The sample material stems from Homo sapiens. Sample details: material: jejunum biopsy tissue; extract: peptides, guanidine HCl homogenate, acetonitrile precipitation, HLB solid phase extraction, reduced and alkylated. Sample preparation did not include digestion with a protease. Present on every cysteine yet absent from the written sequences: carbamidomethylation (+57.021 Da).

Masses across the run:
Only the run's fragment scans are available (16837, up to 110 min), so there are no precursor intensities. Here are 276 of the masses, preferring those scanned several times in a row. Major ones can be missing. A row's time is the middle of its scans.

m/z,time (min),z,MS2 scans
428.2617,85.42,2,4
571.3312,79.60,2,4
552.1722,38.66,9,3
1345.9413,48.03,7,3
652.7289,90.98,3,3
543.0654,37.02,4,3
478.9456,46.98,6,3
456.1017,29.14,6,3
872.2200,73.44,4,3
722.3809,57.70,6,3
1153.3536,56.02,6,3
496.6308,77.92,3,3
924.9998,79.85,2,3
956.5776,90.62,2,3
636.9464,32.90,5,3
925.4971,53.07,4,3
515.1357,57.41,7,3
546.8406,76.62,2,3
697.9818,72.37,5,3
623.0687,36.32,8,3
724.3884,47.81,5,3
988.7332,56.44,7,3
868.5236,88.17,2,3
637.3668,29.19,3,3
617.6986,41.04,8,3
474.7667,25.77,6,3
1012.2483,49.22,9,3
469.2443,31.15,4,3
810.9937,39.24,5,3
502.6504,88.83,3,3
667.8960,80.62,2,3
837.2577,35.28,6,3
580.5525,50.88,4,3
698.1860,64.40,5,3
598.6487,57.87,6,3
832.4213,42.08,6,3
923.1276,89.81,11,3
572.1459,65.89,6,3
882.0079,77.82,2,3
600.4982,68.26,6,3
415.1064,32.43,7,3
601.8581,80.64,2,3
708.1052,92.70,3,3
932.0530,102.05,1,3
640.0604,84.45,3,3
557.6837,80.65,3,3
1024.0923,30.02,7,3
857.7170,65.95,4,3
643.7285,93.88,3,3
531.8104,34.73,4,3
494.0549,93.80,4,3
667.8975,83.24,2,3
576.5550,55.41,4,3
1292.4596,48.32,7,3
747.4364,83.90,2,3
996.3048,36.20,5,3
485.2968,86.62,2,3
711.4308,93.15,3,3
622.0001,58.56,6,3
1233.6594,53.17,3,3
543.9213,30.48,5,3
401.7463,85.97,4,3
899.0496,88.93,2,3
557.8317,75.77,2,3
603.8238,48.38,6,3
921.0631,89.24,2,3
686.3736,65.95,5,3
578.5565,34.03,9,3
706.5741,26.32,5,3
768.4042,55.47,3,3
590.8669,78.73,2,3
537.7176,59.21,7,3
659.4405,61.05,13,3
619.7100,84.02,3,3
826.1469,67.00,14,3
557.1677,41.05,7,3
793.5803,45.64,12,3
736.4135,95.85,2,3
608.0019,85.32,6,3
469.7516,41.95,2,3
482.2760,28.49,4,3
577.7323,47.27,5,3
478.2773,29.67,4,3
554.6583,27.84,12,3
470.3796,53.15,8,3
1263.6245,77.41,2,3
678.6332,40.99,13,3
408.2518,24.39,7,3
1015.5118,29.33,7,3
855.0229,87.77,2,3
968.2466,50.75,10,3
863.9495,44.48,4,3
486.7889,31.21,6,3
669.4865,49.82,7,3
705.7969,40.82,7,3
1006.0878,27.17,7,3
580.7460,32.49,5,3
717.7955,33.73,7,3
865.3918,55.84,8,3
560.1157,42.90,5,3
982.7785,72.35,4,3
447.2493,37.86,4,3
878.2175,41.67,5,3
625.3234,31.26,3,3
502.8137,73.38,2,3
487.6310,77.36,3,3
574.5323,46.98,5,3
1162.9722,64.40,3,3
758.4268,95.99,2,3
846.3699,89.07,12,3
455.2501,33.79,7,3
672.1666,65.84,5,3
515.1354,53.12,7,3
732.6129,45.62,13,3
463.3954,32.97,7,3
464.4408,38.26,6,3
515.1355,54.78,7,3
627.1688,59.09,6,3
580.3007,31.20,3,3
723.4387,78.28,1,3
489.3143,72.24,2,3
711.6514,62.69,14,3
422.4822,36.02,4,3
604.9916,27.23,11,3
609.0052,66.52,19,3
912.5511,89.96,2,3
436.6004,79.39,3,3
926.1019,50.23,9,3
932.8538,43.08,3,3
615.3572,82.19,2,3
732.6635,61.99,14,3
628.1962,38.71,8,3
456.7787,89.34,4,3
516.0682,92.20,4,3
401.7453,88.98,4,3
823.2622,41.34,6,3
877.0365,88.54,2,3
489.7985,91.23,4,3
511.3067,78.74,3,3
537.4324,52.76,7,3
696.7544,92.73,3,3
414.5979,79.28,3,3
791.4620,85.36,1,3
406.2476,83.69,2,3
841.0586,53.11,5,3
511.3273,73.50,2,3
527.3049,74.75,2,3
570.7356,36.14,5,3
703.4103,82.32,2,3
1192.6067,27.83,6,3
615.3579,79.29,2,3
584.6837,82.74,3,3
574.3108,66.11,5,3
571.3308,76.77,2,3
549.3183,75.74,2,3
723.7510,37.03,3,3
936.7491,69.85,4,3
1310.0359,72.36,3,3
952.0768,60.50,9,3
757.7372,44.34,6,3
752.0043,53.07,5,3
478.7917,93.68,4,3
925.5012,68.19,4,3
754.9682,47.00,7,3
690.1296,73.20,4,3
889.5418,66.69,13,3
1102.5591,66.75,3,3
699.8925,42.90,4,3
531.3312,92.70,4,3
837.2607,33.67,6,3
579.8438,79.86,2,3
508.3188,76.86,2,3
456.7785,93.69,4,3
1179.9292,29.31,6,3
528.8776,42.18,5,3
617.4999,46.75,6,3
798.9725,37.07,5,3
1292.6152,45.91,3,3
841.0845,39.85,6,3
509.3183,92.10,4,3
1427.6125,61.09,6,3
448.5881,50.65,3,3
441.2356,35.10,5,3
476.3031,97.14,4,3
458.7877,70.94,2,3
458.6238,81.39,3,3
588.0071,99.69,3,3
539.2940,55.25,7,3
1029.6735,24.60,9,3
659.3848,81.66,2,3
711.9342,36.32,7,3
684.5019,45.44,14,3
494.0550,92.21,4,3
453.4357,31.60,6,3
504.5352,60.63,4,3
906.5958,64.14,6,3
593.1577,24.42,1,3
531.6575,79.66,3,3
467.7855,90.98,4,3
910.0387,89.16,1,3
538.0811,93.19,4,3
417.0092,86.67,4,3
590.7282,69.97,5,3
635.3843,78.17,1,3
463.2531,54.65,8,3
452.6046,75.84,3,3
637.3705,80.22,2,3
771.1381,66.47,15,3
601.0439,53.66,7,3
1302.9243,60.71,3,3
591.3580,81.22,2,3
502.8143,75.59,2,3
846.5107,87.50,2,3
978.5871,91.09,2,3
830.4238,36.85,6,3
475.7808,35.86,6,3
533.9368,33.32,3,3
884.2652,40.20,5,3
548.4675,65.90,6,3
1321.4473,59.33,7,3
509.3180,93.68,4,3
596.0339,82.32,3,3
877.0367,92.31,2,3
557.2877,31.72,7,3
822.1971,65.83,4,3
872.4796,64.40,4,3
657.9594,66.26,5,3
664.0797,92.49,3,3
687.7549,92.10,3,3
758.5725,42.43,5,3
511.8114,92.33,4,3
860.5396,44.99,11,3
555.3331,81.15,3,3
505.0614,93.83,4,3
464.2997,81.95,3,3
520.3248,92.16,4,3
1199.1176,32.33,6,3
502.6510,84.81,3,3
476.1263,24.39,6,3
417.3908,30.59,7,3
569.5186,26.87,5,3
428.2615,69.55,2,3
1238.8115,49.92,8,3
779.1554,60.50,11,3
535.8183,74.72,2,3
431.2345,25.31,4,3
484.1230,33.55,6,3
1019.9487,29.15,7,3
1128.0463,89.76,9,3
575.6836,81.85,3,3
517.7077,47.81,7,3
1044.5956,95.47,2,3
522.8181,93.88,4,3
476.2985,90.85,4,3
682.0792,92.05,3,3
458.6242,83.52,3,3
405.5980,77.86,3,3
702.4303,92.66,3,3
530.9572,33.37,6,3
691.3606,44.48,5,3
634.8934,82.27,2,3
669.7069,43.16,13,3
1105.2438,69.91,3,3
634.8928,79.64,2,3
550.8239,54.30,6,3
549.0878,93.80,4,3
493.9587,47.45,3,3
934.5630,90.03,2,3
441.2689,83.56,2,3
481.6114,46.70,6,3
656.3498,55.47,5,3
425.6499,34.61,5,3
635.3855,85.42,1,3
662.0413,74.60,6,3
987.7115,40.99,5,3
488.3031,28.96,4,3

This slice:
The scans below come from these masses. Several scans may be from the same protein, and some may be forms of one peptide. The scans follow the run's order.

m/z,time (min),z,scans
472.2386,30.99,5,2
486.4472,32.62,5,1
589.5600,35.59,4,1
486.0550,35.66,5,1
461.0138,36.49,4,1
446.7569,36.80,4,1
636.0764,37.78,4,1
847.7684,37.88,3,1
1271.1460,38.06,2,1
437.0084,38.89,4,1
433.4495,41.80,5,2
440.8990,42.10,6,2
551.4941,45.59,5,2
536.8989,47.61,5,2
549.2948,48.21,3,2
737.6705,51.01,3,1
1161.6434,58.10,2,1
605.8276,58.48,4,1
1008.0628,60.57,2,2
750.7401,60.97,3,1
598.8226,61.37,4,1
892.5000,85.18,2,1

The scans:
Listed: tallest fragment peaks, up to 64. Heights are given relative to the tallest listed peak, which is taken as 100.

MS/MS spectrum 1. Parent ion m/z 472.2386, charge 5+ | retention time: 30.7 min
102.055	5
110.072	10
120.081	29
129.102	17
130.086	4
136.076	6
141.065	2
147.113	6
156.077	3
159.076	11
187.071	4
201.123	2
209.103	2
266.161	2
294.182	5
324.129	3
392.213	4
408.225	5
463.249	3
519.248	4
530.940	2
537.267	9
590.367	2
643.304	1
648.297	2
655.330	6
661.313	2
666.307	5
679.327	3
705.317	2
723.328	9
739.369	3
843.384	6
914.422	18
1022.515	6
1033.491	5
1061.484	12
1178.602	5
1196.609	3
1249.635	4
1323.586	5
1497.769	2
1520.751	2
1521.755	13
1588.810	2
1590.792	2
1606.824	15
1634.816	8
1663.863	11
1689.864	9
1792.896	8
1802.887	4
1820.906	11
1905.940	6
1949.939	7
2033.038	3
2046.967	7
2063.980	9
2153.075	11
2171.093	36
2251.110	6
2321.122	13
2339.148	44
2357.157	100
Peptide call: DAHKSEVAHRFKDLGEENFK
Reliability: 99%
From: Albumin (ALB, P02768)
Annotation:
102.055	5	imm E
110.072	10	imm H
120.081	29	imm F
129.102	17	y1-H2O
130.086	4	y1-NH3
136.076	6	none
141.065	2	none
147.113	6	y1
156.077	3	none
159.076	11	a2
187.071	4	b2
201.123	2	none
209.103	2	internal AH
266.161	2	internal HK
294.182	5	y2
324.129	3	b3
392.213	4	none
408.225	5	y3
463.249	3	none
519.248	4	y4-H2O
530.940	2	y13(3+)
537.267	9	y4
590.367	2	none
643.304	1	none
648.297	2	y5-H2O
655.330	6	none
661.313	2	none
666.307	5	y5
679.327	3	none
705.317	2	y6-H2O
723.328	9	y6
739.369	3	none
843.384	6	none
914.422	18	none
1022.515	6	none
1033.491	5	none
1061.484	12	none
1178.602	5	none
1196.609	3	none
1249.635	4	none
1323.586	5	none
1497.769	2	none
1520.751	2	none
1521.755	13	b13
1588.810	2	none
1590.792	2	y13
1606.824	15	none
1634.816	8	b14
1663.863	11	none
1689.864	9	y14
1792.896	8	a16
1802.887	4	b16-H2O
1820.906	11	b16
1905.940	6	y16
1949.939	7	b17
2033.038	3	none
2046.967	7	b18-NH3
2063.980	9	b18
2153.075	11	y18-H2O
2171.093	36	y18
2251.110	6	none
2321.122	13	none
2339.148	44	none
2357.157	100	p

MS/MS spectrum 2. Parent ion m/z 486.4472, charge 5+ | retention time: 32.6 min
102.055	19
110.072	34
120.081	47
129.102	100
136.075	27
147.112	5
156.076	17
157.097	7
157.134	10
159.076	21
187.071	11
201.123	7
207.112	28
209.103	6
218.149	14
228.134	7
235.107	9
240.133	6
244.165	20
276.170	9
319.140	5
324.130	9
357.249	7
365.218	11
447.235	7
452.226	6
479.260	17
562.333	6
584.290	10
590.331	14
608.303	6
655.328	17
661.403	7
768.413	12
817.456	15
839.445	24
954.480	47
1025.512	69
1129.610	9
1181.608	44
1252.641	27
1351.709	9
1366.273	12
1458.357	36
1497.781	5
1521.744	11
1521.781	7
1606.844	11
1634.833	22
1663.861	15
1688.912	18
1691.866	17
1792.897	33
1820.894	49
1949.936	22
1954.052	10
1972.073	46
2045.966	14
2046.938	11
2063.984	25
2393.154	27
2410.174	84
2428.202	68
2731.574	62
Against scan 1, this peptide measures about 71.04 Da heavier. Shared peaks include that scan's b2, b3, b13, b14, b16, b17 and b18. Shifted by that mass: that scan's y1 to 218.15 (y2 here), y2 to 365.22 (y3 here), y3 to 479.26 (y4 here), y4 to 608.30 (y5 here).
Peptide call: DAHKSEVAHRFKDLGEENFKA
Reliability: 99%
From: Albumin (ALB, P02768)
Annotation:
102.055	19	imm E
110.072	34	imm H
120.081	47	imm F
129.102	100	none
136.075	27	none
147.112	5	none
156.076	17	none
157.097	7	none
157.134	10	none
159.076	21	a2
187.071	11	b2
201.123	7	y2-NH3
207.112	28	none
209.103	6	none
218.149	14	y2
228.134	7	none
235.107	9	none
240.133	6	y4(2+)
244.165	20	none
276.170	9	none
319.140	5	none
324.130	9	b3
357.249	7	none
365.218	11	y3
447.235	7	none
452.226	6	b4
479.260	17	y4
562.333	6	none
584.290	10	none
590.331	14	none
608.303	6	y5
655.328	17	none
661.403	7	none
768.413	12	none
817.456	15	none
839.445	24	none
954.480	47	none
1025.512	69	none
1129.610	9	none
1181.608	44	none
1252.641	27	none
1351.709	9	none
1366.273	12	none
1458.357	36	none
1497.781	5	none
1521.744	11	b13
1521.781	7	none
1606.844	11	a14
1634.833	22	b14
1663.861	15	a15
1688.912	18	none
1691.866	17	b15
1792.897	33	a16
1820.894	49	b16
1949.936	22	b17
1954.052	10	none
1972.073	46	none
2045.966	14	b18-H2O
2046.938	11	b18-NH3
2063.984	25	b18
2393.154	27	none
2410.174	84	none
2428.202	68	p
2731.574	62	none

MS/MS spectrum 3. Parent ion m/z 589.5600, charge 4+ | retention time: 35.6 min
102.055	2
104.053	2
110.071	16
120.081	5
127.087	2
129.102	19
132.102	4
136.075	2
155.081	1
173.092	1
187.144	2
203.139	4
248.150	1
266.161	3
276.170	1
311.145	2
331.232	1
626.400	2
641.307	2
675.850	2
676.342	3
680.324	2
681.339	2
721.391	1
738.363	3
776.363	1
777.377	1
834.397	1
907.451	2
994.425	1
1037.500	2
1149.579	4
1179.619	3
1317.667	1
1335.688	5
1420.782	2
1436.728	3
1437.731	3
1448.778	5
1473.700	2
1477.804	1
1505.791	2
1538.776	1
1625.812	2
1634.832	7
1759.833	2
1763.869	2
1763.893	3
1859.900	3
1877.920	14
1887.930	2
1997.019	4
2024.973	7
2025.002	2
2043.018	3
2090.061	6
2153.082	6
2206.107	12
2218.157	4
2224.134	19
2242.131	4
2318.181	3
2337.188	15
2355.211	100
Peptide call: HKSEVAHRFKDLGEENFKAL
Reliability: 99%
From: Albumin (ALB, P02768)
Annotation:
102.055	2	imm E
104.053	2	none
110.071	16	imm H
120.081	5	imm F
127.087	2	none
129.102	19	none
132.102	4	y1
136.075	2	none
155.081	1	none
173.092	1	none
187.144	2	none
203.139	4	y2
248.150	1	b2-H2O
266.161	3	b2
276.170	1	none
311.145	2	none
331.232	1	y3
626.400	2	none
641.307	2	none
675.850	2	none
676.342	3	none
680.324	2	none
681.339	2	none
721.391	1	y6
738.363	3	none
776.363	1	none
777.377	1	none
834.397	1	none
907.451	2	y8
994.425	1	none
1037.500	2	none
1149.579	4	none
1179.619	3	none
1317.667	1	b11-H2O
1335.688	5	b11
1420.782	2	a12
1436.728	3	none
1437.731	3	none
1448.778	5	b12
1473.700	2	none
1477.804	1	a13
1505.791	2	b13
1538.776	1	none
1625.812	2	none
1634.832	7	b14
1759.833	2	none
1763.869	2	none
1763.893	3	b15
1859.900	3	b16-H2O
1877.920	14	b16
1887.930	2	none
1997.019	4	none
2024.973	7	none
2025.002	2	b17
2043.018	3	none
2090.061	6	y18
2153.082	6	b18
2206.107	12	b19-H2O
2218.157	4	y19
2224.134	19	b19
2242.131	4	none
2318.181	3	none
2337.188	15	none
2355.211	100	p

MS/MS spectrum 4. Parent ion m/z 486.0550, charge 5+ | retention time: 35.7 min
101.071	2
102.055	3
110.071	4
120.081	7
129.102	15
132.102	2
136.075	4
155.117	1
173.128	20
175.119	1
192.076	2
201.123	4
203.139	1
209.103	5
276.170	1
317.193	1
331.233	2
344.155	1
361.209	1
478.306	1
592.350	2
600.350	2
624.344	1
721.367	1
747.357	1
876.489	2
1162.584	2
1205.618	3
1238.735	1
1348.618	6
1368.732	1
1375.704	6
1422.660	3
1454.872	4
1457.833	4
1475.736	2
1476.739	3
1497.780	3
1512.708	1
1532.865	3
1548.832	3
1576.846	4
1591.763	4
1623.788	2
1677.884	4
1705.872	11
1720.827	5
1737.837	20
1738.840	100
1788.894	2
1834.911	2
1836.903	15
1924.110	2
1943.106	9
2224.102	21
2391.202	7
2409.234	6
Relative to scan 3, the neutral mass is about 71.03 Da heavier. The peaks in common include that scan's y1, y2 and y3. Moved by the same mass: that scan's b13 to 1576.85 (b14 here), b14 to 1705.87 (b15 here), b15 to 1834.91 (b16 here), b18 to 2224.10 (b19 here).
Peptide call: AHKSEVAHRFKDLGEENFKAL
Reliability: 90%
From: Albumin (ALB, P02768)
Annotation:
101.071	2	none
102.055	3	imm E
110.071	4	imm H
120.081	7	imm F
129.102	15	none
132.102	2	y1
136.075	4	none
155.117	1	none
173.128	20	none
175.119	1	none
192.076	2	none
201.123	4	none
203.139	1	y2
209.103	5	b2
276.170	1	none
317.193	1	none
331.233	2	y3
344.155	1	none
361.209	1	none
478.306	1	y4
592.350	2	y5
600.350	2	none
624.344	1	none
721.367	1	none
747.357	1	none
876.489	2	none
1162.584	2	none
1205.618	3	none
1238.735	1	none
1348.618	6	none
1368.732	1	none
1375.704	6	none
1422.660	3	none
1454.872	4	none
1457.833	4	none
1475.736	2	none
1476.739	3	none
1497.780	3	none
1512.708	1	none
1532.865	3	none
1548.832	3	y13-H2O
1576.846	4	b14
1591.763	4	none
1623.788	2	none
1677.884	4	a15
1705.872	11	b15
1720.827	5	none
1737.837	20	none
1738.840	100	none
1788.894	2	none
1834.911	2	b16
1836.903	15	none
1924.110	2	none
1943.106	9	none
2224.102	21	b19
2391.202	7	none
2409.234	6	none

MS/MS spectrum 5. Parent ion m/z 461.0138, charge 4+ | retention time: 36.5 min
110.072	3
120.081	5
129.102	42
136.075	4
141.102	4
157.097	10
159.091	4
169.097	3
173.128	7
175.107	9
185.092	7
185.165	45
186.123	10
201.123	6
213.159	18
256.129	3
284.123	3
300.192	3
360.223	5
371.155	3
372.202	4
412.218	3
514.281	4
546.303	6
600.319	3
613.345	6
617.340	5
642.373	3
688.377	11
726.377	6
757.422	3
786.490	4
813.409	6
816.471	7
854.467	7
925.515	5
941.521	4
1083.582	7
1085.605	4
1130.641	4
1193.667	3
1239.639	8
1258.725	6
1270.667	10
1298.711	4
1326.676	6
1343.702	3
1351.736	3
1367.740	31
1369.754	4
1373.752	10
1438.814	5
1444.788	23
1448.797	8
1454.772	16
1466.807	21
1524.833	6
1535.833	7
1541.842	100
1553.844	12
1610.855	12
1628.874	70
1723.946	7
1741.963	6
Peptide call: VLSPADKTNVKAAWGKVG
Reliability: 99%
From: Hemoglobin subunit alpha (HBA1, P69905) (or a close relative)
Annotation:
110.072	3	none
120.081	5	none
129.102	42	none
136.075	4	none
141.102	4	internal PA-CO
157.097	10	y2-H2O
159.091	4	imm W
169.097	3	internal PA
173.128	7	internal LS-CO
175.107	9	y2
185.092	7	internal SP
185.165	45	a2
186.123	10	internal GK
201.123	6	internal LS
213.159	18	b2
256.129	3	internal SPA
284.123	3	internal PAD
300.192	3	b3
360.223	5	y4
371.155	3	internal SPAD
372.202	4	internal WGK
412.218	3	internal PADK
514.281	4	none
546.303	6	y5
600.319	3	y6-NH3
613.345	6	none
617.340	5	y6
642.373	3	none
688.377	11	y7
726.377	6	none
757.422	3	none
786.490	4	none
813.409	6	none
816.471	7	y8
854.467	7	none
925.515	5	none
941.521	4	none
1083.582	7	none
1085.605	4	none
1130.641	4	none
1193.667	3	none
1239.639	8	none
1258.725	6	y12
1270.667	10	none
1298.711	4	none
1326.676	6	none
1343.702	3	none
1351.736	3	none
1367.740	31	none
1369.754	4	none
1373.752	10	y13
1438.814	5	none
1444.788	23	y14
1448.797	8	none
1454.772	16	none
1466.807	21	none
1524.833	6	none
1535.833	7	none
1541.842	100	y15
1553.844	12	none
1610.855	12	y16-H2O
1628.874	70	y16
1723.946	7	y17-H2O
1741.963	6	y17

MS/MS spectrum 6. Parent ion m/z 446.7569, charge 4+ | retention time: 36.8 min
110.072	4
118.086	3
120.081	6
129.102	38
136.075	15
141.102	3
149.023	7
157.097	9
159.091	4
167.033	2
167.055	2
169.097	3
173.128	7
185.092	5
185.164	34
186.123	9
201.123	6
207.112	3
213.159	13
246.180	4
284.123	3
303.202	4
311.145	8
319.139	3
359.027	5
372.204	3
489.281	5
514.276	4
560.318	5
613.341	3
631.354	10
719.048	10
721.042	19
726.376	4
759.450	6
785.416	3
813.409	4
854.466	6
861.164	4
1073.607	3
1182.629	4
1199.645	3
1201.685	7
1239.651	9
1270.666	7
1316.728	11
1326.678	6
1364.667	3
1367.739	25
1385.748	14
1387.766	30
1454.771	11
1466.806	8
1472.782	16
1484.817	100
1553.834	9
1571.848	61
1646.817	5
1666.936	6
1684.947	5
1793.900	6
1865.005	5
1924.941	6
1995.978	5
Against scan 5, this peptide measures about 57.03 Da lighter. Shared peaks include that scan's b2. Shifted by that mass: that scan's y4 to 303.20 (y3 here), y5 to 489.28 (y4 here), y6 to 560.32 (y5 here), y7 to 631.35 (y6 here), y8 to 759.45 (y7 here).
Peptide call: VLSPADKTNVKAAWGKV
Reliability: 99%
From: Hemoglobin subunit alpha (HBA1, P69905) (or a close relative)
Annotation:
110.072	4	none
118.086	3	y1
120.081	6	none
129.102	38	none
136.075	15	none
141.102	3	internal PA-CO
149.023	7	none
157.097	9	internal SP-CO
159.091	4	imm W
167.033	2	none
167.055	2	none
169.097	3	internal PA
173.128	7	internal LS-CO
185.092	5	internal SP
185.164	34	a2
186.123	9	internal GK
201.123	6	internal LS
207.112	3	none
213.159	13	b2
246.180	4	y2
284.123	3	internal PAD
303.202	4	y3
311.145	8	none
319.139	3	none
359.027	5	none
372.204	3	internal WGK
489.281	5	y4
514.276	4	none
560.318	5	y5
613.341	3	none
631.354	10	y6
719.048	10	none
721.042	19	none
726.376	4	none
759.450	6	y7
785.416	3	none
813.409	4	none
854.466	6	none
861.164	4	none
1073.607	3	y10
1182.629	4	none
1199.645	3	none
1201.685	7	none
1239.651	9	none
1270.666	7	none
1316.728	11	y12
1326.678	6	none
1364.667	3	none
1367.739	25	none
1385.748	14	none
1387.766	30	y13
1454.771	11	none
1466.806	8	y14-H2O
1472.782	16	none
1484.817	100	y14
1553.834	9	y15-H2O
1571.848	61	y15
1646.817	5	none
1666.936	6	b16
1684.947	5	y16
1793.900	6	none
1865.005	5	none
1924.941	6	none
1995.978	5	none

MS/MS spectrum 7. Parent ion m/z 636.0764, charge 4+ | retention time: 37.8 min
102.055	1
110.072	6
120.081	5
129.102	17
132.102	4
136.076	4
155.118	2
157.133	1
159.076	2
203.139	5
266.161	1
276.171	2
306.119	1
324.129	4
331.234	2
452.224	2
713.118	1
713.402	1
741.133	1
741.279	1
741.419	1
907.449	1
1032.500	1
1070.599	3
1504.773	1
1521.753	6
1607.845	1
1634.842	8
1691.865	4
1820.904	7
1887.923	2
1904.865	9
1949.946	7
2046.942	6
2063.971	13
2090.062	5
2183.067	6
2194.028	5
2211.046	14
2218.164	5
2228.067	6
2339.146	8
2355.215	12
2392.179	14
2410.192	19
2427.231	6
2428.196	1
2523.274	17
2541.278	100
Compared with scan 2, this peptide measures about 113.08 Da heavier. Shared peaks include that scan's b3, b4, b13, b14, b15, b16, b17 and b18. Shifted by that mass: scan 2's y2 to 331.23 (y3 here).
Peptide call: DAHKSEVAHRFKDLGEENFKAL
Reliability: 99%
From: Albumin (ALB, P02768)
Annotation:
102.055	1	imm E
110.072	6	imm H
120.081	5	imm F
129.102	17	none
132.102	4	y1
136.076	4	none
155.118	2	none
157.133	1	none
159.076	2	a2
203.139	5	y2
266.161	1	internal HK
276.171	2	internal FK
306.119	1	b3-H2O
324.129	4	b3
331.234	2	y3
452.224	2	b4
713.118	1	none
713.402	1	none
741.133	1	none
741.279	1	none
741.419	1	none
907.449	1	y8
1032.500	1	b18(2+)
1070.599	3	none
1504.773	1	none
1521.753	6	b13
1607.845	1	none
1634.842	8	b14
1691.865	4	b15
1820.904	7	b16
1887.923	2	none
1904.865	9	none
1949.946	7	b17
2046.942	6	b18-NH3
2063.971	13	b18
2090.062	5	y18
2183.067	6	a19
2194.028	5	b19-NH3
2211.046	14	b19
2218.164	5	y19
2228.067	6	none
2339.146	8	b20
2355.215	12	y20
2392.179	14	b21-H2O
2410.192	19	b21
2427.231	6	none
2428.196	1	none
2523.274	17	none
2541.278	100	p

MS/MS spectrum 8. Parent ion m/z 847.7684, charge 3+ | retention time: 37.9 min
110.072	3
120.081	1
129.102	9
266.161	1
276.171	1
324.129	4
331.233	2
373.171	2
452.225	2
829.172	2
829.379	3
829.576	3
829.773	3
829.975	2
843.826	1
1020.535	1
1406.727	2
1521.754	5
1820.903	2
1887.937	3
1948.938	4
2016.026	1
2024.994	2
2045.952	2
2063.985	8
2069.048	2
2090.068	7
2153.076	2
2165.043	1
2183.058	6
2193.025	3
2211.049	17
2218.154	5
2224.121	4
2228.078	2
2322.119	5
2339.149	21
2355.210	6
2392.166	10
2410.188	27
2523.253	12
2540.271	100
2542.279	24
The same neutral mass as scan 7, in a different charge state and at about the same time. Shared peaks include scan 7's b18, b19, b20, b21, y3, y18, y19 and y20.
Peptide call: DAHKSEVAHRFKDLGEENFKAL
Reliability: 90%
From: Albumin (ALB, P02768)
Annotation:
110.072	3	imm H
120.081	1	imm F
129.102	9	none
266.161	1	internal HK
276.171	1	internal FK
324.129	4	b3
331.233	2	y3
373.171	2	none
452.225	2	b4
829.172	2	none
829.379	3	none
829.576	3	none
829.773	3	none
829.975	2	none
843.826	1	none
1020.535	1	y9
1406.727	2	b12
1521.754	5	b13
1820.903	2	b16
1887.937	3	none
1948.938	4	none
2016.026	1	none
2024.994	2	none
2045.952	2	none
2063.985	8	b18
2069.048	2	none
2090.068	7	y18
2153.076	2	none
2165.043	1	none
2183.058	6	a19
2193.025	3	none
2211.049	17	b19
2218.154	5	y19
2224.121	4	none
2228.078	2	none
2322.119	5	b20-NH3
2339.149	21	b20
2355.210	6	y20
2392.166	10	b21-H2O
2410.188	27	b21
2523.253	12	none
2540.271	100	none
2542.279	24	none

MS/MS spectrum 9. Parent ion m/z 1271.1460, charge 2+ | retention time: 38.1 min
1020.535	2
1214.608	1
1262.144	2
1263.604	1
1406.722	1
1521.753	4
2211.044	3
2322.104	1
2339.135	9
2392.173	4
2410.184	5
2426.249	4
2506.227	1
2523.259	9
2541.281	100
Same neutral mass as scan 7, at another charge and at about the same time. Recurring here: scan 7's b13, b19, b20 and b21.
Peptide call: DAHKSEVAHRFKDLGEENFKAL
Reliability: 90%
From: Albumin (ALB, P02768)
Annotation:
1020.535	2	y9
1214.608	1	none
1262.144	2	p-H2O(2+)
1263.604	1	none
1406.722	1	b12
1521.753	4	b13
2211.044	3	b19
2322.104	1	b20-NH3
2339.135	9	b20
2392.173	4	b21-H2O
2410.184	5	b21
2426.249	4	y21
2506.227	1	none
2523.259	9	none
2541.281	100	p

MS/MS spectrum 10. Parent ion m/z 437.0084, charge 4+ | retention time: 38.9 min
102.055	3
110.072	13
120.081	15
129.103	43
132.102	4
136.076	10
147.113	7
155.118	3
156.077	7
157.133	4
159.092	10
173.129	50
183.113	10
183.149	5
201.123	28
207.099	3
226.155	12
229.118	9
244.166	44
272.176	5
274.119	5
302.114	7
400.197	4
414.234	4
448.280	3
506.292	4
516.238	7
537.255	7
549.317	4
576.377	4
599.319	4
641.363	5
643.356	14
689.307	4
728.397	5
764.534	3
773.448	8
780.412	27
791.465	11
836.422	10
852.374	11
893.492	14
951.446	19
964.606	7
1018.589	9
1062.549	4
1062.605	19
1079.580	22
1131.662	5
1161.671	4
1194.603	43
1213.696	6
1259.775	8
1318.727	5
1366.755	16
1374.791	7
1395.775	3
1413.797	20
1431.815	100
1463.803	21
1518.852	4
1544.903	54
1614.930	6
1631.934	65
Peptide call: LSLGDKINLSQKKTSI
Reliability: 99%
From: Coatomer subunit beta (COPB1, P53618)
Annotation:
102.055	3	none
110.072	13	none
120.081	15	none
129.103	43	none
132.102	4	y1
136.076	10	none
147.113	7	none
155.118	3	none
156.077	7	none
157.133	4	none
159.092	10	none
173.129	50	a2
183.113	10	b2-H2O
183.149	5	none
201.123	28	b2
207.099	3	none
226.155	12	none
229.118	9	none
244.166	44	none
272.176	5	none
274.119	5	none
302.114	7	none
400.197	4	none
414.234	4	internal LGDK
448.280	3	y4
506.292	4	none
516.238	7	none
537.255	7	none
549.317	4	none
576.377	4	y5
599.319	4	none
641.363	5	none
643.356	14	none
689.307	4	none
728.397	5	none
764.534	3	none
773.448	8	y7-H2O
780.412	27	none
791.465	11	y7
836.422	10	none
852.374	11	none
893.492	14	none
951.446	19	none
964.606	7	none
1018.589	9	y9
1062.549	4	none
1062.605	19	none
1079.580	22	none
1131.662	5	y10
1161.671	4	none
1194.603	43	none
1213.696	6	none
1259.775	8	y11
1318.727	5	none
1366.755	16	none
1374.791	7	y12
1395.775	3	none
1413.797	20	y13-H2O
1431.815	100	y13
1463.803	21	none
1518.852	4	none
1544.903	54	y14
1614.930	6	none
1631.934	65	y15

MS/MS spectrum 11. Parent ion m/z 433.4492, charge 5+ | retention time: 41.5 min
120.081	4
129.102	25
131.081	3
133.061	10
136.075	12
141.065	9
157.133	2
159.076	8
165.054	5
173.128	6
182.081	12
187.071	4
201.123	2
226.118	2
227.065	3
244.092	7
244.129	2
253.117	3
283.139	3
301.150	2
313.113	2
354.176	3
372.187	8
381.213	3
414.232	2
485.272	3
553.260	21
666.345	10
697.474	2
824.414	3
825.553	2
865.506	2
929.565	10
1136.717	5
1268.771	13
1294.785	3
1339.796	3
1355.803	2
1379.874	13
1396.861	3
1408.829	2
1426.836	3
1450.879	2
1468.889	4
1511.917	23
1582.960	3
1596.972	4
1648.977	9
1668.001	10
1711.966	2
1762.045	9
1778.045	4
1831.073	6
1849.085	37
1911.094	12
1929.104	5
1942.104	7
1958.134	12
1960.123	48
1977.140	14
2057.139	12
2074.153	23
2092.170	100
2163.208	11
Peptide call: ADQSIKVRISLKSALGDKAY
Reliability: 99%
From: Angiotensin-converting enzyme 2 (ACE2, Q9BYF1)
Annotation:
120.081	4	none
129.102	25	none
131.081	3	none
133.061	10	none
136.075	12	imm Y
141.065	9	none
157.133	2	none
159.076	8	a2
165.054	5	none
173.128	6	internal SI-CO
182.081	12	y1
187.071	4	b2
201.123	2	internal SI
226.118	2	none
227.065	3	none
244.092	7	internal DQ
244.129	2	internal DK
253.117	3	y2
283.139	3	none
301.150	2	internal GDK
313.113	2	none
354.176	3	none
372.187	8	internal GDKA
381.213	3	y3
414.232	2	internal LGDK
485.272	3	none
553.260	21	y5
666.345	10	y6
697.474	2	none
824.414	3	y8
825.553	2	none
865.506	2	none
929.565	10	none
1136.717	5	none
1268.771	13	none
1294.785	3	none
1339.796	3	b12
1355.803	2	none
1379.874	13	none
1396.861	3	none
1408.829	2	b13-H2O
1426.836	3	b13
1450.879	2	none
1468.889	4	none
1511.917	23	none
1582.960	3	none
1596.972	4	none
1648.977	9	y15
1668.001	10	none
1711.966	2	none
1762.045	9	y16
1778.045	4	none
1831.073	6	y17-H2O
1849.085	37	y17
1911.094	12	b18
1929.104	5	none
1942.104	7	none
1958.134	12	none
1960.123	48	y18-NH3
1977.140	14	y18
2057.139	12	none
2074.153	23	y19-H2O
2092.170	100	y19
2163.208	11	p

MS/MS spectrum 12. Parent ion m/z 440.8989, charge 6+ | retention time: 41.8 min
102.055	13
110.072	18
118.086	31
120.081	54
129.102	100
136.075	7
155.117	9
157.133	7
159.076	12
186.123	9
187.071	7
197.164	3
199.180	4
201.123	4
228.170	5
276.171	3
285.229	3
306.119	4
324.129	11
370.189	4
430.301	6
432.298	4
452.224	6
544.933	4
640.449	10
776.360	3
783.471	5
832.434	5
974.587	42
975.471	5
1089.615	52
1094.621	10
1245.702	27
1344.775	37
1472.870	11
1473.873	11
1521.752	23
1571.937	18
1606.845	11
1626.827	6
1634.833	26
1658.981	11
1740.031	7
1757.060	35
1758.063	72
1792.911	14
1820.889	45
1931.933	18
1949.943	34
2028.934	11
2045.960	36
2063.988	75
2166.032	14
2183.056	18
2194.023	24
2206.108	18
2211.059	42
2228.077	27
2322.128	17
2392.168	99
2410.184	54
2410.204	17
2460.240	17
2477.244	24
Against scan 8, the neutral mass is about 99.07 Da heavier. Recurring here: that scan's b3, b4, b13, b16, b18, b19 and b21. Shifted by that mass: that scan's y3 to 430.30 (y4 here).
Peptide call: DAHKSEVAHRFKDLGEENFKALV
Reliability: 99%
From: Albumin (ALB, P02768)
Annotation:
102.055	13	imm E
110.072	18	imm H
118.086	31	y1
120.081	54	imm F
129.102	100	none
136.075	7	none
155.117	9	none
157.133	7	none
159.076	12	a2
186.123	9	none
187.071	7	b2
197.164	3	none
199.180	4	none
201.123	4	none
228.170	5	none
276.171	3	internal FK
285.229	3	none
306.119	4	b3-H2O
324.129	11	b3
370.189	4	none
430.301	6	y4
432.298	4	none
452.224	6	b4
544.933	4	none
640.449	10	none
776.360	3	none
783.471	5	none
832.434	5	none
974.587	42	none
975.471	5	b9
1089.615	52	none
1094.621	10	none
1245.702	27	none
1344.775	37	none
1472.870	11	none
1473.873	11	none
1521.752	23	b13
1571.937	18	none
1606.845	11	a14
1626.827	6	none
1634.833	26	b14
1658.981	11	none
1740.031	7	none
1757.060	35	none
1758.063	72	none
1792.911	14	a16
1820.889	45	b16
1931.933	18	b17-H2O
1949.943	34	b17
2028.934	11	none
2045.960	36	b18-H2O
2063.988	75	b18
2166.032	14	none
2183.056	18	a19
2194.023	24	b19-NH3
2206.108	18	none
2211.059	42	b19
2228.077	27	none
2322.128	17	b20-NH3
2392.168	99	b21-H2O
2410.184	54	b21
2410.204	17	none
2460.240	17	none
2477.244	24	none

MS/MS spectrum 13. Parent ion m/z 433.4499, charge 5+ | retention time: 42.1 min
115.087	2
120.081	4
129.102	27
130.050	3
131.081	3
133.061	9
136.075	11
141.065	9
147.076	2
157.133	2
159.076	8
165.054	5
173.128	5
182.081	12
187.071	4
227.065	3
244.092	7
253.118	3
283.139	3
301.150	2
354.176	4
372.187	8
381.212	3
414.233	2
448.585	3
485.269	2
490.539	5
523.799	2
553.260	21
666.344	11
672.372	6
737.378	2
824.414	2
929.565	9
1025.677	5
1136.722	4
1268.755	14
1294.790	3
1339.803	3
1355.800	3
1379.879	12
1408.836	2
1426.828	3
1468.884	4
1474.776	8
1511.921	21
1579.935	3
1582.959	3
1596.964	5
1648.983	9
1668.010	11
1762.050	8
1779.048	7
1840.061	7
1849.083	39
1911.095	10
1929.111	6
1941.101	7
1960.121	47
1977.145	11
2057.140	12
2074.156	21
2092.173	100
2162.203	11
The same precursor as scan 11. Shared peaks include that scan's y5, y6, y8, y15, y16, y17, y18 and y19.
Peptide call: ADQSIKVRISLKSALGDKAY
Reliability: 99%
From: Angiotensin-converting enzyme 2 (ACE2, Q9BYF1)
Annotation:
115.087	2	none
120.081	4	none
129.102	27	none
130.050	3	none
131.081	3	none
133.061	9	none
136.075	11	imm Y
141.065	9	none
147.076	2	none
157.133	2	none
159.076	8	a2
165.054	5	none
173.128	5	none
182.081	12	y1
187.071	4	b2
227.065	3	none
244.092	7	internal DQ
253.118	3	y2
283.139	3	none
301.150	2	internal GDK
354.176	4	none
372.187	8	internal GDKA
381.212	3	y3
414.233	2	internal LGDK
448.585	3	none
485.269	2	none
490.539	5	none
523.799	2	none
553.260	21	y5
666.344	11	y6
672.372	6	none
737.378	2	y7
824.414	2	y8
929.565	9	none
1025.677	5	none
1136.722	4	none
1268.755	14	none
1294.790	3	none
1339.803	3	b12
1355.800	3	none
1379.879	12	none
1408.836	2	b13-H2O
1426.828	3	b13
1468.884	4	none
1474.776	8	none
1511.921	21	none
1579.935	3	none
1582.959	3	none
1596.964	5	none
1648.983	9	y15
1668.010	11	none
1762.050	8	y16
1779.048	7	none
1840.061	7	none
1849.083	39	y17
1911.095	10	b18
1929.111	6	none
1941.101	7	none
1960.121	47	y18-NH3
1977.145	11	y18
2057.140	12	none
2074.156	21	y19-H2O
2092.173	100	y19
2162.203	11	none

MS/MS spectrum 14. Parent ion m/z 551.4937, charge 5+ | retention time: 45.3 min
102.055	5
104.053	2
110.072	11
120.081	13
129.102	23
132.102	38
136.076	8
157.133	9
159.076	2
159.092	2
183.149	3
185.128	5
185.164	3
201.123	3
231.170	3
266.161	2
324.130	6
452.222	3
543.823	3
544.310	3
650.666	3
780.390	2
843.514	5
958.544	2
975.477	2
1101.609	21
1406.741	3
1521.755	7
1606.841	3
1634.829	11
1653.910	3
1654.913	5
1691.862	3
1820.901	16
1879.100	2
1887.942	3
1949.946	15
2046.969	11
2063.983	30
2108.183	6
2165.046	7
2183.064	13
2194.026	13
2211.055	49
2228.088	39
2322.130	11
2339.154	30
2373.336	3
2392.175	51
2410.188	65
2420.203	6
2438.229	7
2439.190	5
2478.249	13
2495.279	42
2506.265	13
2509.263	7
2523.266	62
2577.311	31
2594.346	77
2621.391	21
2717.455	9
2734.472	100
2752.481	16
Compared with scan 12, the neutral mass is about 113.08 Da heavier. Shared peaks include that scan's b4, b13, b14, b16, b17, b18, b19 and b21. Shifted by that mass: that scan's y1 to 231.17 (y2 here).
Peptide call: DAHKSEVAHRFKDLGEENFKALVL
Reliability: 99%
From: Albumin (ALB, P02768)
Annotation:
102.055	5	imm E
104.053	2	none
110.072	11	imm H
120.081	13	imm F
129.102	23	none
132.102	38	y1
136.076	8	none
157.133	9	internal AL-CO
159.076	2	a2
159.092	2	none
183.149	3	none
185.128	5	internal AL
185.164	3	none
201.123	3	none
231.170	3	y2
266.161	2	internal HK
324.130	6	b3
452.222	3	b4
543.823	3	none
544.310	3	none
650.666	3	none
780.390	2	b20(3+)
843.514	5	none
958.544	2	none
975.477	2	none
1101.609	21	none
1406.741	3	none
1521.755	7	b13
1606.841	3	a14
1634.829	11	b14
1653.910	3	none
1654.913	5	none
1691.862	3	b15
1820.901	16	b16
1879.100	2	none
1887.942	3	none
1949.946	15	b17
2046.969	11	b18-NH3
2063.983	30	b18
2108.183	6	none
2165.046	7	none
2183.064	13	a19
2194.026	13	b19-NH3
2211.055	49	b19
2228.088	39	none
2322.130	11	b20-NH3
2339.154	30	b20
2373.336	3	none
2392.175	51	b21-H2O
2410.188	65	b21
2420.203	6	none
2438.229	7	none
2439.190	5	none
2478.249	13	none
2495.279	42	a22
2506.265	13	b22-NH3
2509.263	7	none
2523.266	62	b22
2577.311	31	none
2594.346	77	none
2621.391	21	y23-NH3
2717.455	9	none
2734.472	100	none
2752.481	16	none

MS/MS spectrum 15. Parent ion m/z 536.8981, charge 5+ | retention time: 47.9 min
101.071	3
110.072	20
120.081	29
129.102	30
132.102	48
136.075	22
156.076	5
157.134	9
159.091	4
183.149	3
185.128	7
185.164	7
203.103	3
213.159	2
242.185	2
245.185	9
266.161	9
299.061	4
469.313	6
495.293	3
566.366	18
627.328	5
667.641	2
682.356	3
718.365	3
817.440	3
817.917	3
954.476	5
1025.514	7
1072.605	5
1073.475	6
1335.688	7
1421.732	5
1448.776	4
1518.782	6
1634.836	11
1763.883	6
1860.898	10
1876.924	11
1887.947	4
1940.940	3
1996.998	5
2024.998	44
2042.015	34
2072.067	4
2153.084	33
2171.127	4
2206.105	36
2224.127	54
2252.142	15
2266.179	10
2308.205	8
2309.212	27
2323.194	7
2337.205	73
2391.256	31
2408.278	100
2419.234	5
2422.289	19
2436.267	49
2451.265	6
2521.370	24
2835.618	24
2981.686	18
Against scan 3, the neutral mass is about 325.24 Da heavier. The peaks in common include scan 3's b11, b12, b14, b15, b17, b18, b19 and y1.
Peptide call: HKSEVAHRFKDLGEENFKALVLI
Reliability: 98%
From: Albumin (ALB, P02768)
Annotation:
101.071	3	none
110.072	20	imm H
120.081	29	imm F
129.102	30	none
132.102	48	y1
136.075	22	none
156.076	5	none
157.134	9	internal AL-CO
159.091	4	none
183.149	3	none
185.128	7	internal AL
185.164	7	internal LV-CO
203.103	3	none
213.159	2	internal LV
242.185	2	none
245.185	9	y2
266.161	9	b2
299.061	4	none
469.313	6	none
495.293	3	none
566.366	18	none
627.328	5	none
667.641	2	none
682.356	3	none
718.365	3	b18(3+)
817.440	3	none
817.917	3	b14(2+)
954.476	5	none
1025.514	7	none
1072.605	5	none
1073.475	6	none
1335.688	7	b11
1421.732	5	none
1448.776	4	b12
1518.782	6	none
1634.836	11	b14
1763.883	6	b15
1860.898	10	b16-NH3
1876.924	11	none
1887.947	4	none
1940.940	3	none
1996.998	5	a17
2024.998	44	b17
2042.015	34	none
2072.067	4	none
2153.084	33	b18
2171.127	4	none
2206.105	36	b19-H2O
2224.127	54	b19
2252.142	15	none
2266.179	10	none
2308.205	8	none
2309.212	27	a20
2323.194	7	none
2337.205	73	b20
2391.256	31	none
2408.278	100	a21
2419.234	5	b21-NH3
2422.289	19	none
2436.267	49	b21
2451.265	6	none
2521.370	24	none
2835.618	24	none
2981.686	18	none

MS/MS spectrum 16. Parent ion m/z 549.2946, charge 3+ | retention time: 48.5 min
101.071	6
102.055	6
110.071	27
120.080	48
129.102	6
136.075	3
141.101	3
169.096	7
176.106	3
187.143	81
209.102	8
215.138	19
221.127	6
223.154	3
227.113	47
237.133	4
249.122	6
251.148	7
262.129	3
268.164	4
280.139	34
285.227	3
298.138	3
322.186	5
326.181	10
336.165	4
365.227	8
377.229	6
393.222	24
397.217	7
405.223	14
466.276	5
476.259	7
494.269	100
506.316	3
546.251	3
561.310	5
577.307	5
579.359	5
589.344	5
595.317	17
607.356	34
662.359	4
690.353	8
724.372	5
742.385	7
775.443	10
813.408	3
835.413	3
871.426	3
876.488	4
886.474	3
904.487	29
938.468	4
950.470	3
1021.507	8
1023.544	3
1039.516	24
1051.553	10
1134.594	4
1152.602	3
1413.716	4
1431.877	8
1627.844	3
Peptide call: TLAAHLPAEFTPAVHA
Reliability: 99%
From: Hemoglobin subunit alpha (HBA1, P69905) (or a close relative)
Annotation:
101.071	6	none
102.055	6	imm E
110.071	27	imm H
120.080	48	imm F
129.102	6	none
136.075	3	none
141.101	3	internal PA-CO
169.096	7	internal PA
176.106	3	none
187.143	81	a2
209.102	8	y2-H2O
215.138	19	b2
221.127	6	internal FT-CO
223.154	3	internal HL-CO
227.113	47	y2
237.133	4	internal VH
249.122	6	internal FT
251.148	7	internal HL
262.129	3	none
268.164	4	b3-H2O
280.139	34	internal AAH
285.227	3	none
298.138	3	internal PAE
322.186	5	internal AHL
326.181	10	y3
336.165	4	none
365.227	8	none
377.229	6	none
393.222	24	internal LAAH
397.217	7	y4
405.223	14	internal PAVH
466.276	5	a5
476.259	7	b5-H2O
494.269	100	b5
506.316	3	none
546.251	3	internal PAEFT
561.310	5	none
577.307	5	y6-H2O
579.359	5	a6
589.344	5	b6-H2O
595.317	17	y6
607.356	34	b6
662.359	4	none
690.353	8	none
724.372	5	y7-H2O
742.385	7	y7
775.443	10	b8
813.408	3	none
835.413	3	none
871.426	3	y8
876.488	4	a9
886.474	3	b9-H2O
904.487	29	b9
938.468	4	none
950.470	3	none
1021.507	8	y10-H2O
1023.544	3	none
1039.516	24	y10
1051.553	10	b10
1134.594	4	b11-H2O
1152.602	3	b11
1413.716	4	y14-H2O
1431.877	8	none
1627.844	3	none

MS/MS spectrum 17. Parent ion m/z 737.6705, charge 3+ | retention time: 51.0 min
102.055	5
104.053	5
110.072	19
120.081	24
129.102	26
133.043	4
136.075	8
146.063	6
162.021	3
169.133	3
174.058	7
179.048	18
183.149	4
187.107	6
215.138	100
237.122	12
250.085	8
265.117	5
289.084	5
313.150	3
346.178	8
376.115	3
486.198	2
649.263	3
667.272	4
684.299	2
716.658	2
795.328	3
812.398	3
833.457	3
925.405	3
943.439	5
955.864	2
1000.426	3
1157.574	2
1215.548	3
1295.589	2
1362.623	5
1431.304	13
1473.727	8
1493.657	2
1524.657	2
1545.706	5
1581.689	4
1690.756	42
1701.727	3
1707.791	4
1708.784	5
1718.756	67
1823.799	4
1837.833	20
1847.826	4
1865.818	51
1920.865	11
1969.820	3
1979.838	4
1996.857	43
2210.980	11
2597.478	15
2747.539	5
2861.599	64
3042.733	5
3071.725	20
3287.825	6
Peptide call: [Acetyl]-MDSKYQCVKLNDGHFMPV
Reliability: 99%
From: Aldo-keto reductase family 1 member C1 (AKR1C1, Q04828) (or a close relative)
Annotation:
102.055	5	none
104.053	5	imm M
110.072	19	imm H
120.081	24	imm F
129.102	26	none
133.043	4	imm C(cam)
136.075	8	imm Y
146.063	6	a1
162.021	3	none
169.133	3	none
174.058	7	b1
179.048	18	none
183.149	4	none
187.107	6	none
215.138	100	y2
237.122	12	none
250.085	8	none
265.117	5	none
289.084	5	b2
313.150	3	none
346.178	8	y3
376.115	3	b3
486.198	2	b4-H2O
649.263	3	b5-H2O
667.272	4	b5
684.299	2	none
716.658	2	none
795.328	3	b6
812.398	3	none
833.457	3	none
925.405	3	none
943.439	5	none
955.864	2	none
1000.426	3	none
1157.574	2	y10
1215.548	3	none
1295.589	2	b10
1362.623	5	none
1431.304	13	none
1473.727	8	none
1493.657	2	none
1524.657	2	b12
1545.706	5	none
1581.689	4	b13
1690.756	42	y14-NH3
1701.727	3	b14-NH3
1707.791	4	y14
1708.784	5	y14 13C
1718.756	67	b14
1823.799	4	none
1837.833	20	a15
1847.826	4	b15-H2O
1865.818	51	b15
1920.865	11	none
1969.820	3	none
1979.838	4	b16-NH3
1996.857	43	b16
2210.980	11	p
2597.478	15	none
2747.539	5	none
2861.599	64	none
3042.733	5	none
3071.725	20	none
3287.825	6	none

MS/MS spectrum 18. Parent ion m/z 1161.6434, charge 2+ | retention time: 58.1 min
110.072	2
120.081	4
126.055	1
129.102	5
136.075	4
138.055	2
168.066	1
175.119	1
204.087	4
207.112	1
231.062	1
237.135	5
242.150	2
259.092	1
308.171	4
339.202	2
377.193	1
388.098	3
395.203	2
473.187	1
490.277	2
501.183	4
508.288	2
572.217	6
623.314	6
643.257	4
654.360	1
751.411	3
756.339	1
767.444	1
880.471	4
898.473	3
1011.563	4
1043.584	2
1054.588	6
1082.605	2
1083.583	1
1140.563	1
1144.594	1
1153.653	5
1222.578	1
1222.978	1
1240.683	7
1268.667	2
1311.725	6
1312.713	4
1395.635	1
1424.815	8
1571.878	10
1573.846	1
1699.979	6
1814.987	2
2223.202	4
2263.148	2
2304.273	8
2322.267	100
Peptide call: VHASLDKFLASVSTVLTSKYR
Reliability: 99%
From: Hemoglobin subunit alpha (HBA1, P69905) (or a close relative)
Annotation:
110.072	2	imm H
120.081	4	imm F
126.055	1	none
129.102	5	none
136.075	4	imm Y
138.055	2	none
168.066	1	none
175.119	1	y1
204.087	4	none
207.112	1	none
231.062	1	none
237.135	5	b2
242.150	2	none
259.092	1	none
308.171	4	b3
339.202	2	none
377.193	1	b4-H2O
388.098	3	none
395.203	2	b4
473.187	1	none
490.277	2	b5-H2O
501.183	4	none
508.288	2	b5
572.217	6	none
623.314	6	b6
643.257	4	none
654.360	1	y5
751.411	3	b7
756.339	1	none
767.444	1	y6
880.471	4	b8-H2O
898.473	3	b8
1011.563	4	b9
1043.584	2	y19(2+)
1054.588	6	y9
1082.605	2	b10
1083.583	1	none
1140.563	1	none
1144.594	1	none
1153.653	5	y10
1222.578	1	none
1222.978	1	none
1240.683	7	y11
1268.667	2	none
1311.725	6	y12
1312.713	4	none
1395.635	1	none
1424.815	8	y13
1571.878	10	y14
1573.846	1	none
1699.979	6	y15
1814.987	2	y16
2223.202	4	y20
2263.148	2	none
2304.273	8	none
2322.267	100	p

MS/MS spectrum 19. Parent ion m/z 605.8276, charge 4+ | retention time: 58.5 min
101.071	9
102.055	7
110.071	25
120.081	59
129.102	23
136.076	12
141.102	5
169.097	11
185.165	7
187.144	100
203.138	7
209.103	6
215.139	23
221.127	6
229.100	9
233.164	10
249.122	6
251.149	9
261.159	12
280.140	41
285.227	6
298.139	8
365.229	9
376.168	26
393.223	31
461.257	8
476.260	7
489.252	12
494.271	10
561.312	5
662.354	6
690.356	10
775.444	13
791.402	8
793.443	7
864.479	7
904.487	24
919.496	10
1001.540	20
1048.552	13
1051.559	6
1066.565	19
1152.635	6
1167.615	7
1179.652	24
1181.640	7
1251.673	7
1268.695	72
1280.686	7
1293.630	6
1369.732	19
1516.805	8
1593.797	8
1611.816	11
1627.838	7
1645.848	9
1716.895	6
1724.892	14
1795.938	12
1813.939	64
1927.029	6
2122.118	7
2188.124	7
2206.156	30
Relative to scan 16, this peptide measures about 774.42 Da heavier. Shared peaks include scan 16's b2, b5, b8, b9 and b10. Moved by the same mass: that scan's y2 to 1001.54 (y9 here), y6 to 1369.73 (y13 here), y7 to 1516.81 (y14 here), y8 to 1645.85 (y15 here), y10 to 1813.94 (y17 here).
Peptide call: TLAAHLPAEFTPAVHASLDKFLA
Reliability: 99%
From: Hemoglobin subunit alpha (HBA1, P69905) (or a close relative)
Annotation:
101.071	9	none
102.055	7	imm E
110.071	25	imm H
120.081	59	imm F
129.102	23	none
136.076	12	none
141.102	5	internal PA-CO
169.097	11	internal PA
185.165	7	none
187.144	100	a2
203.138	7	y2
209.103	6	internal AH
215.139	23	b2
221.127	6	internal FT-CO
229.100	9	none
233.164	10	internal FL-CO
249.122	6	internal FT
251.149	9	internal HL
261.159	12	internal FL
280.140	41	internal AAH
285.227	6	none
298.139	8	internal PAE
365.229	9	none
376.168	26	none
393.223	31	internal LAAH
461.257	8	none
476.260	7	b5-H2O
489.252	12	none
494.271	10	b5
561.312	5	none
662.354	6	none
690.356	10	none
775.444	13	b8
791.402	8	none
793.443	7	y7
864.479	7	y8
904.487	24	b9
919.496	10	none
1001.540	20	y9
1048.552	13	none
1051.559	6	b10
1066.565	19	none
1152.635	6	none
1167.615	7	none
1179.652	24	none
1181.640	7	none
1251.673	7	y12-NH3
1268.695	72	y12
1280.686	7	none
1293.630	6	none
1369.732	19	y13
1516.805	8	y14
1593.797	8	none
1611.816	11	none
1627.838	7	b16
1645.848	9	y15
1716.895	6	y16
1724.892	14	none
1795.938	12	y17-H2O
1813.939	64	y17
1927.029	6	y18
2122.118	7	none
2188.124	7	y21-H2O
2206.156	30	y21

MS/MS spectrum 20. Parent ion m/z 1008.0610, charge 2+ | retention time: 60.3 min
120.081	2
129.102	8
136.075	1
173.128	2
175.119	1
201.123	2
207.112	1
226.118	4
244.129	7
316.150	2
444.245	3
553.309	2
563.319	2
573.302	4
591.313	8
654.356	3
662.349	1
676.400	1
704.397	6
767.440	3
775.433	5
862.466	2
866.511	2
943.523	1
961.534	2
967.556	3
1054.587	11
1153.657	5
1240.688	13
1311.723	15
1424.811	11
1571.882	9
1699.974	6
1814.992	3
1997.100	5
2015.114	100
Compared with scan 18, the neutral mass is about 307.16 Da lighter. The peaks in common include that scan's y9, y10, y11, y12, y13, y14, y15 and y16. Shifted by that mass: that scan's b5 to 201.12 (b2 here), b6 to 316.15 (b3 here), b7 to 444.25 (b4 here), b8 to 591.31 (b5 here), b9 to 704.40 (b6 here).
Peptide call: SLDKFLASVSTVLTSKYR
Reliability: 99%
From: Hemoglobin subunit alpha (HBA1, P69905) (or a close relative)
Annotation:
120.081	2	imm F
129.102	8	none
136.075	1	imm Y
173.128	2	a2
175.119	1	y1
201.123	2	b2
207.112	1	none
226.118	4	none
244.129	7	internal DK
316.150	2	b3
444.245	3	b4
553.309	2	y4
563.319	2	a5
573.302	4	b5-H2O
591.313	8	b5
654.356	3	y5
662.349	1	none
676.400	1	a6
704.397	6	b6
767.440	3	y6
775.433	5	b7
862.466	2	b8
866.511	2	y7
943.523	1	b9-H2O
961.534	2	b9
967.556	3	y8
1054.587	11	y9
1153.657	5	y10
1240.688	13	y11
1311.723	15	y12
1424.811	11	y13
1571.882	9	y14
1699.974	6	y15
1814.992	3	y16
1997.100	5	none
2015.114	100	p

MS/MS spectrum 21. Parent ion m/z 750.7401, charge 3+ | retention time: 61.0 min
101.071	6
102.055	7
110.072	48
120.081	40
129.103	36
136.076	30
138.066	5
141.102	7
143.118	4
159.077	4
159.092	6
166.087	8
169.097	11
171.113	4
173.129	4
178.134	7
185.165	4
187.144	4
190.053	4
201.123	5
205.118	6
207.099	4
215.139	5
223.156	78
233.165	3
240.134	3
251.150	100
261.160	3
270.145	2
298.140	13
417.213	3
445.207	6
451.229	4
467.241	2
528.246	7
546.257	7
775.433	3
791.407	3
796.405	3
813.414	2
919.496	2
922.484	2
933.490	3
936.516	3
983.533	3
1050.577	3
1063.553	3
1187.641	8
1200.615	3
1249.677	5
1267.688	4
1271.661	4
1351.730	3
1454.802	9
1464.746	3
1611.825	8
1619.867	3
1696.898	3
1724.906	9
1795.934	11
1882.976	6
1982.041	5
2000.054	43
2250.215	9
Peptide call: HLPAEFTPAVHASLDKFLASV
Reliability: 90%
From: Hemoglobin subunit alpha (HBA1, P69905) (or a close relative)
Annotation:
101.071	6	none
102.055	7	imm E
110.072	48	imm H
120.081	40	imm F
129.103	36	none
136.076	30	none
138.066	5	none
141.102	7	internal PA-CO
143.118	4	internal AV-CO
159.077	4	internal AS
159.092	6	none
166.087	8	none
169.097	11	internal PA
171.113	4	internal AV
173.129	4	internal SL-CO
178.134	7	none
185.165	4	none
187.144	4	none
190.053	4	none
201.123	5	internal SL
205.118	6	y2
207.099	4	none
215.139	5	none
223.156	78	a2
233.165	3	internal FL-CO
240.134	3	none
251.150	100	b2
261.160	3	internal FL
270.145	2	internal TPA
298.140	13	internal PAE
417.213	3	internal FTPA
445.207	6	internal PAEF
451.229	4	none
467.241	2	none
528.246	7	none
546.257	7	internal PAEFT
775.433	3	none
791.407	3	none
796.405	3	b7
813.414	2	none
919.496	2	none
922.484	2	b17-H2O(2+)
933.490	3	none
936.516	3	none
983.533	3	none
1050.577	3	y10
1063.553	3	b10
1187.641	8	y11
1200.615	3	b11
1249.677	5	none
1267.688	4	none
1271.661	4	b12
1351.730	3	none
1454.802	9	y14
1464.746	3	none
1611.825	8	none
1619.867	3	none
1696.898	3	b16-H2O
1724.906	9	none
1795.934	11	none
1882.976	6	none
1982.041	5	y19-H2O
2000.054	43	y19
2250.215	9	none

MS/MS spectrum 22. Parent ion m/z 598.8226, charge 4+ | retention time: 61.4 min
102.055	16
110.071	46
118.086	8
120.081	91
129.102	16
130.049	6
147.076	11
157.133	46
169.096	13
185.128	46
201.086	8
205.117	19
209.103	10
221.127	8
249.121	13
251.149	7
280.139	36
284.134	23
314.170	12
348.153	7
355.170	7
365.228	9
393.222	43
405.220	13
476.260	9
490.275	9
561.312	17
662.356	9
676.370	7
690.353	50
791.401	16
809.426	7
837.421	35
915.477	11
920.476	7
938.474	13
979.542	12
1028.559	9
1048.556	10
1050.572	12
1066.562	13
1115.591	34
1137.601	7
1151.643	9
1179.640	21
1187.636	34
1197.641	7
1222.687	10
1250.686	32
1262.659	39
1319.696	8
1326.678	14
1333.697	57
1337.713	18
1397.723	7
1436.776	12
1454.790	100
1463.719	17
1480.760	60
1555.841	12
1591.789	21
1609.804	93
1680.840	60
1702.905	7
Relative to scan 21, the neutral mass is about 142.06 Da heavier. Recurring here: that scan's y2, y10, y11 and y14. Shifted by that mass: that scan's b2 to 393.22 (b4 here), b7 to 938.47 (b9 here).
Peptide call: AAHLPAEFTPAVHASLDKFLASV
Reliability: 99%
From: Hemoglobin subunit alpha (HBA1, P69905) (or a close relative)
Annotation:
102.055	16	imm E
110.071	46	imm H
118.086	8	y1
120.081	91	imm F
129.102	16	none
130.049	6	none
147.076	11	none
157.133	46	none
169.096	13	none
185.128	46	none
201.086	8	none
205.117	19	y2
209.103	10	none
221.127	8	none
249.121	13	none
251.149	7	none
280.139	36	b3
284.134	23	none
314.170	12	none
348.153	7	internal AEF
355.170	7	none
365.228	9	a4
393.222	43	b4
405.220	13	internal PAVH
476.260	9	internal PAVHA
490.275	9	b5
561.312	17	b6
662.356	9	a7
676.370	7	none
690.353	50	b7
791.401	16	none
809.426	7	a8
837.421	35	b8
915.477	11	none
920.476	7	none
938.474	13	b9
979.542	12	y9
1028.559	9	none
1048.556	10	y20-NH3(2+)
1050.572	12	y10
1066.562	13	none
1115.591	34	none
1137.601	7	none
1151.643	9	none
1179.640	21	none
1187.636	34	y11
1197.641	7	none
1222.687	10	none
1250.686	32	none
1262.659	39	none
1319.696	8	none
1326.678	14	none
1333.697	57	none
1337.713	18	none
1397.723	7	none
1436.776	12	y14-H2O
1454.790	100	y14
1463.719	17	none
1480.760	60	none
1555.841	12	y15
1591.789	21	none
1609.804	93	none
1680.840	60	none
1702.905	7	y16

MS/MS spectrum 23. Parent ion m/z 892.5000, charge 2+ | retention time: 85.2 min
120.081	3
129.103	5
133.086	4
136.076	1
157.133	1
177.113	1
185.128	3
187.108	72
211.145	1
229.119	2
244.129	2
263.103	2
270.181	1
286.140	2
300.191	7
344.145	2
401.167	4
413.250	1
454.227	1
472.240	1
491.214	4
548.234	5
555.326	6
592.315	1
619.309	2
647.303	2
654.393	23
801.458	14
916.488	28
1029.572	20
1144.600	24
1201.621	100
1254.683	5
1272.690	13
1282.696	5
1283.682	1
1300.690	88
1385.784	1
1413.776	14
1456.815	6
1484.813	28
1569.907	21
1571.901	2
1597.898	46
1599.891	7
Peptide call: [Acetyl]-TLRAAVFDLDGVLALPA
Reliability: 99%
From: Bifunctional epoxide hydrolase 2 (EPHX2, P34913)
Annotation:
120.081	3	imm F
129.103	5	none
133.086	4	none
136.076	1	none
157.133	1	internal LA-CO
177.113	1	none
185.128	3	internal LA
187.108	72	y2
211.145	1	internal LP
229.119	2	internal DL
244.129	2	none
263.103	2	internal FD
270.181	1	internal GVL
286.140	2	internal LDG
300.191	7	y3
344.145	2	internal DLD
401.167	4	internal DLDG
413.250	1	b3
454.227	1	none
472.240	1	none
491.214	4	internal FDLD
548.234	5	none
555.326	6	b5
592.315	1	b11-H2O(2+)
619.309	2	none
647.303	2	none
654.393	23	b6
801.458	14	b7
916.488	28	b8
1029.572	20	b9
1144.600	24	b10
1201.621	100	b11
1254.683	5	none
1272.690	13	a12
1282.696	5	none
1283.682	1	none
1300.690	88	b12
1385.784	1	a13
1413.776	14	b13
1456.815	6	a14
1484.813	28	b14
1569.907	21	a15
1571.901	2	none
1597.898	46	b15
1599.891	7	none

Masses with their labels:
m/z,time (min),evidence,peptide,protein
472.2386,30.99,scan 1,DAHKSEVAHRFKDLGEENFK,ALB
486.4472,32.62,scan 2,DAHKSEVAHRFKDLGEENFKA,ALB
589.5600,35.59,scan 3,HKSEVAHRFKDLGEENFKAL,ALB
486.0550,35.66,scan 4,AHKSEVAHRFKDLGEENFKAL,ALB
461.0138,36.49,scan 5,VLSPADKTNVKAAWGKVG,HBA1 (or a close relative)
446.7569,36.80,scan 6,VLSPADKTNVKAAWGKV,HBA1 (or a close relative)
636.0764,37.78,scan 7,DAHKSEVAHRFKDLGEENFKAL,ALB
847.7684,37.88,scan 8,DAHKSEVAHRFKDLGEENFKAL,ALB
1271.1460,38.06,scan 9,DAHKSEVAHRFKDLGEENFKAL,ALB
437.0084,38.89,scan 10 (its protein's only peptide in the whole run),LSLGDKINLSQKKTSI,COPB1 (rests on one peptide)
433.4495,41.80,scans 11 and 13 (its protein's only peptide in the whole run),ADQSIKVRISLKSALGDKAY,ACE2 (rests on one peptide)
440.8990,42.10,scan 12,DAHKSEVAHRFKDLGEENFKALV,ALB
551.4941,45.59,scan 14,DAHKSEVAHRFKDLGEENFKALVL,ALB
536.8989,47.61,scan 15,HKSEVAHRFKDLGEENFKALVLI,ALB
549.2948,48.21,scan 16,TLAAHLPAEFTPAVHA,HBA1 (or a close relative)
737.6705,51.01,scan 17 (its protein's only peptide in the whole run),[Acetyl]-MDSKYQCVKLNDGHFMPV,AKR1C1 (or a close relative) (rests on one peptide)
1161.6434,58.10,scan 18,VHASLDKFLASVSTVLTSKYR,HBA1 (or a close relative)
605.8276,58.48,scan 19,TLAAHLPAEFTPAVHASLDKFLA,HBA1 (or a close relative)
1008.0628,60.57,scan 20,SLDKFLASVSTVLTSKYR,HBA1 (or a close relative)
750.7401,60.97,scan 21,HLPAEFTPAVHASLDKFLASV,HBA1 (or a close relative)
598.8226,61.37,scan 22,AAHLPAEFTPAVHASLDKFLASV,HBA1 (or a close relative)
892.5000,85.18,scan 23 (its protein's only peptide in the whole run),[Acetyl]-TLRAAVFDLDGVLALPA,EPHX2 (rests on one peptide)

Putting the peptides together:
- Scans 1, 2, 3, 4, 7, 8, 9, 12, 14 and 15: 8 peptides of Albumin (ALB, P02768). These scans cover residues 25-49 of its 609 residues.
- Scans 5, 6, 16, 18, 19, 20, 21 and 22: 8 peptides of Hemoglobin subunit alpha (HBA1, P69905). These scans cover residues 2-19 and 109-142 of its 142 residues.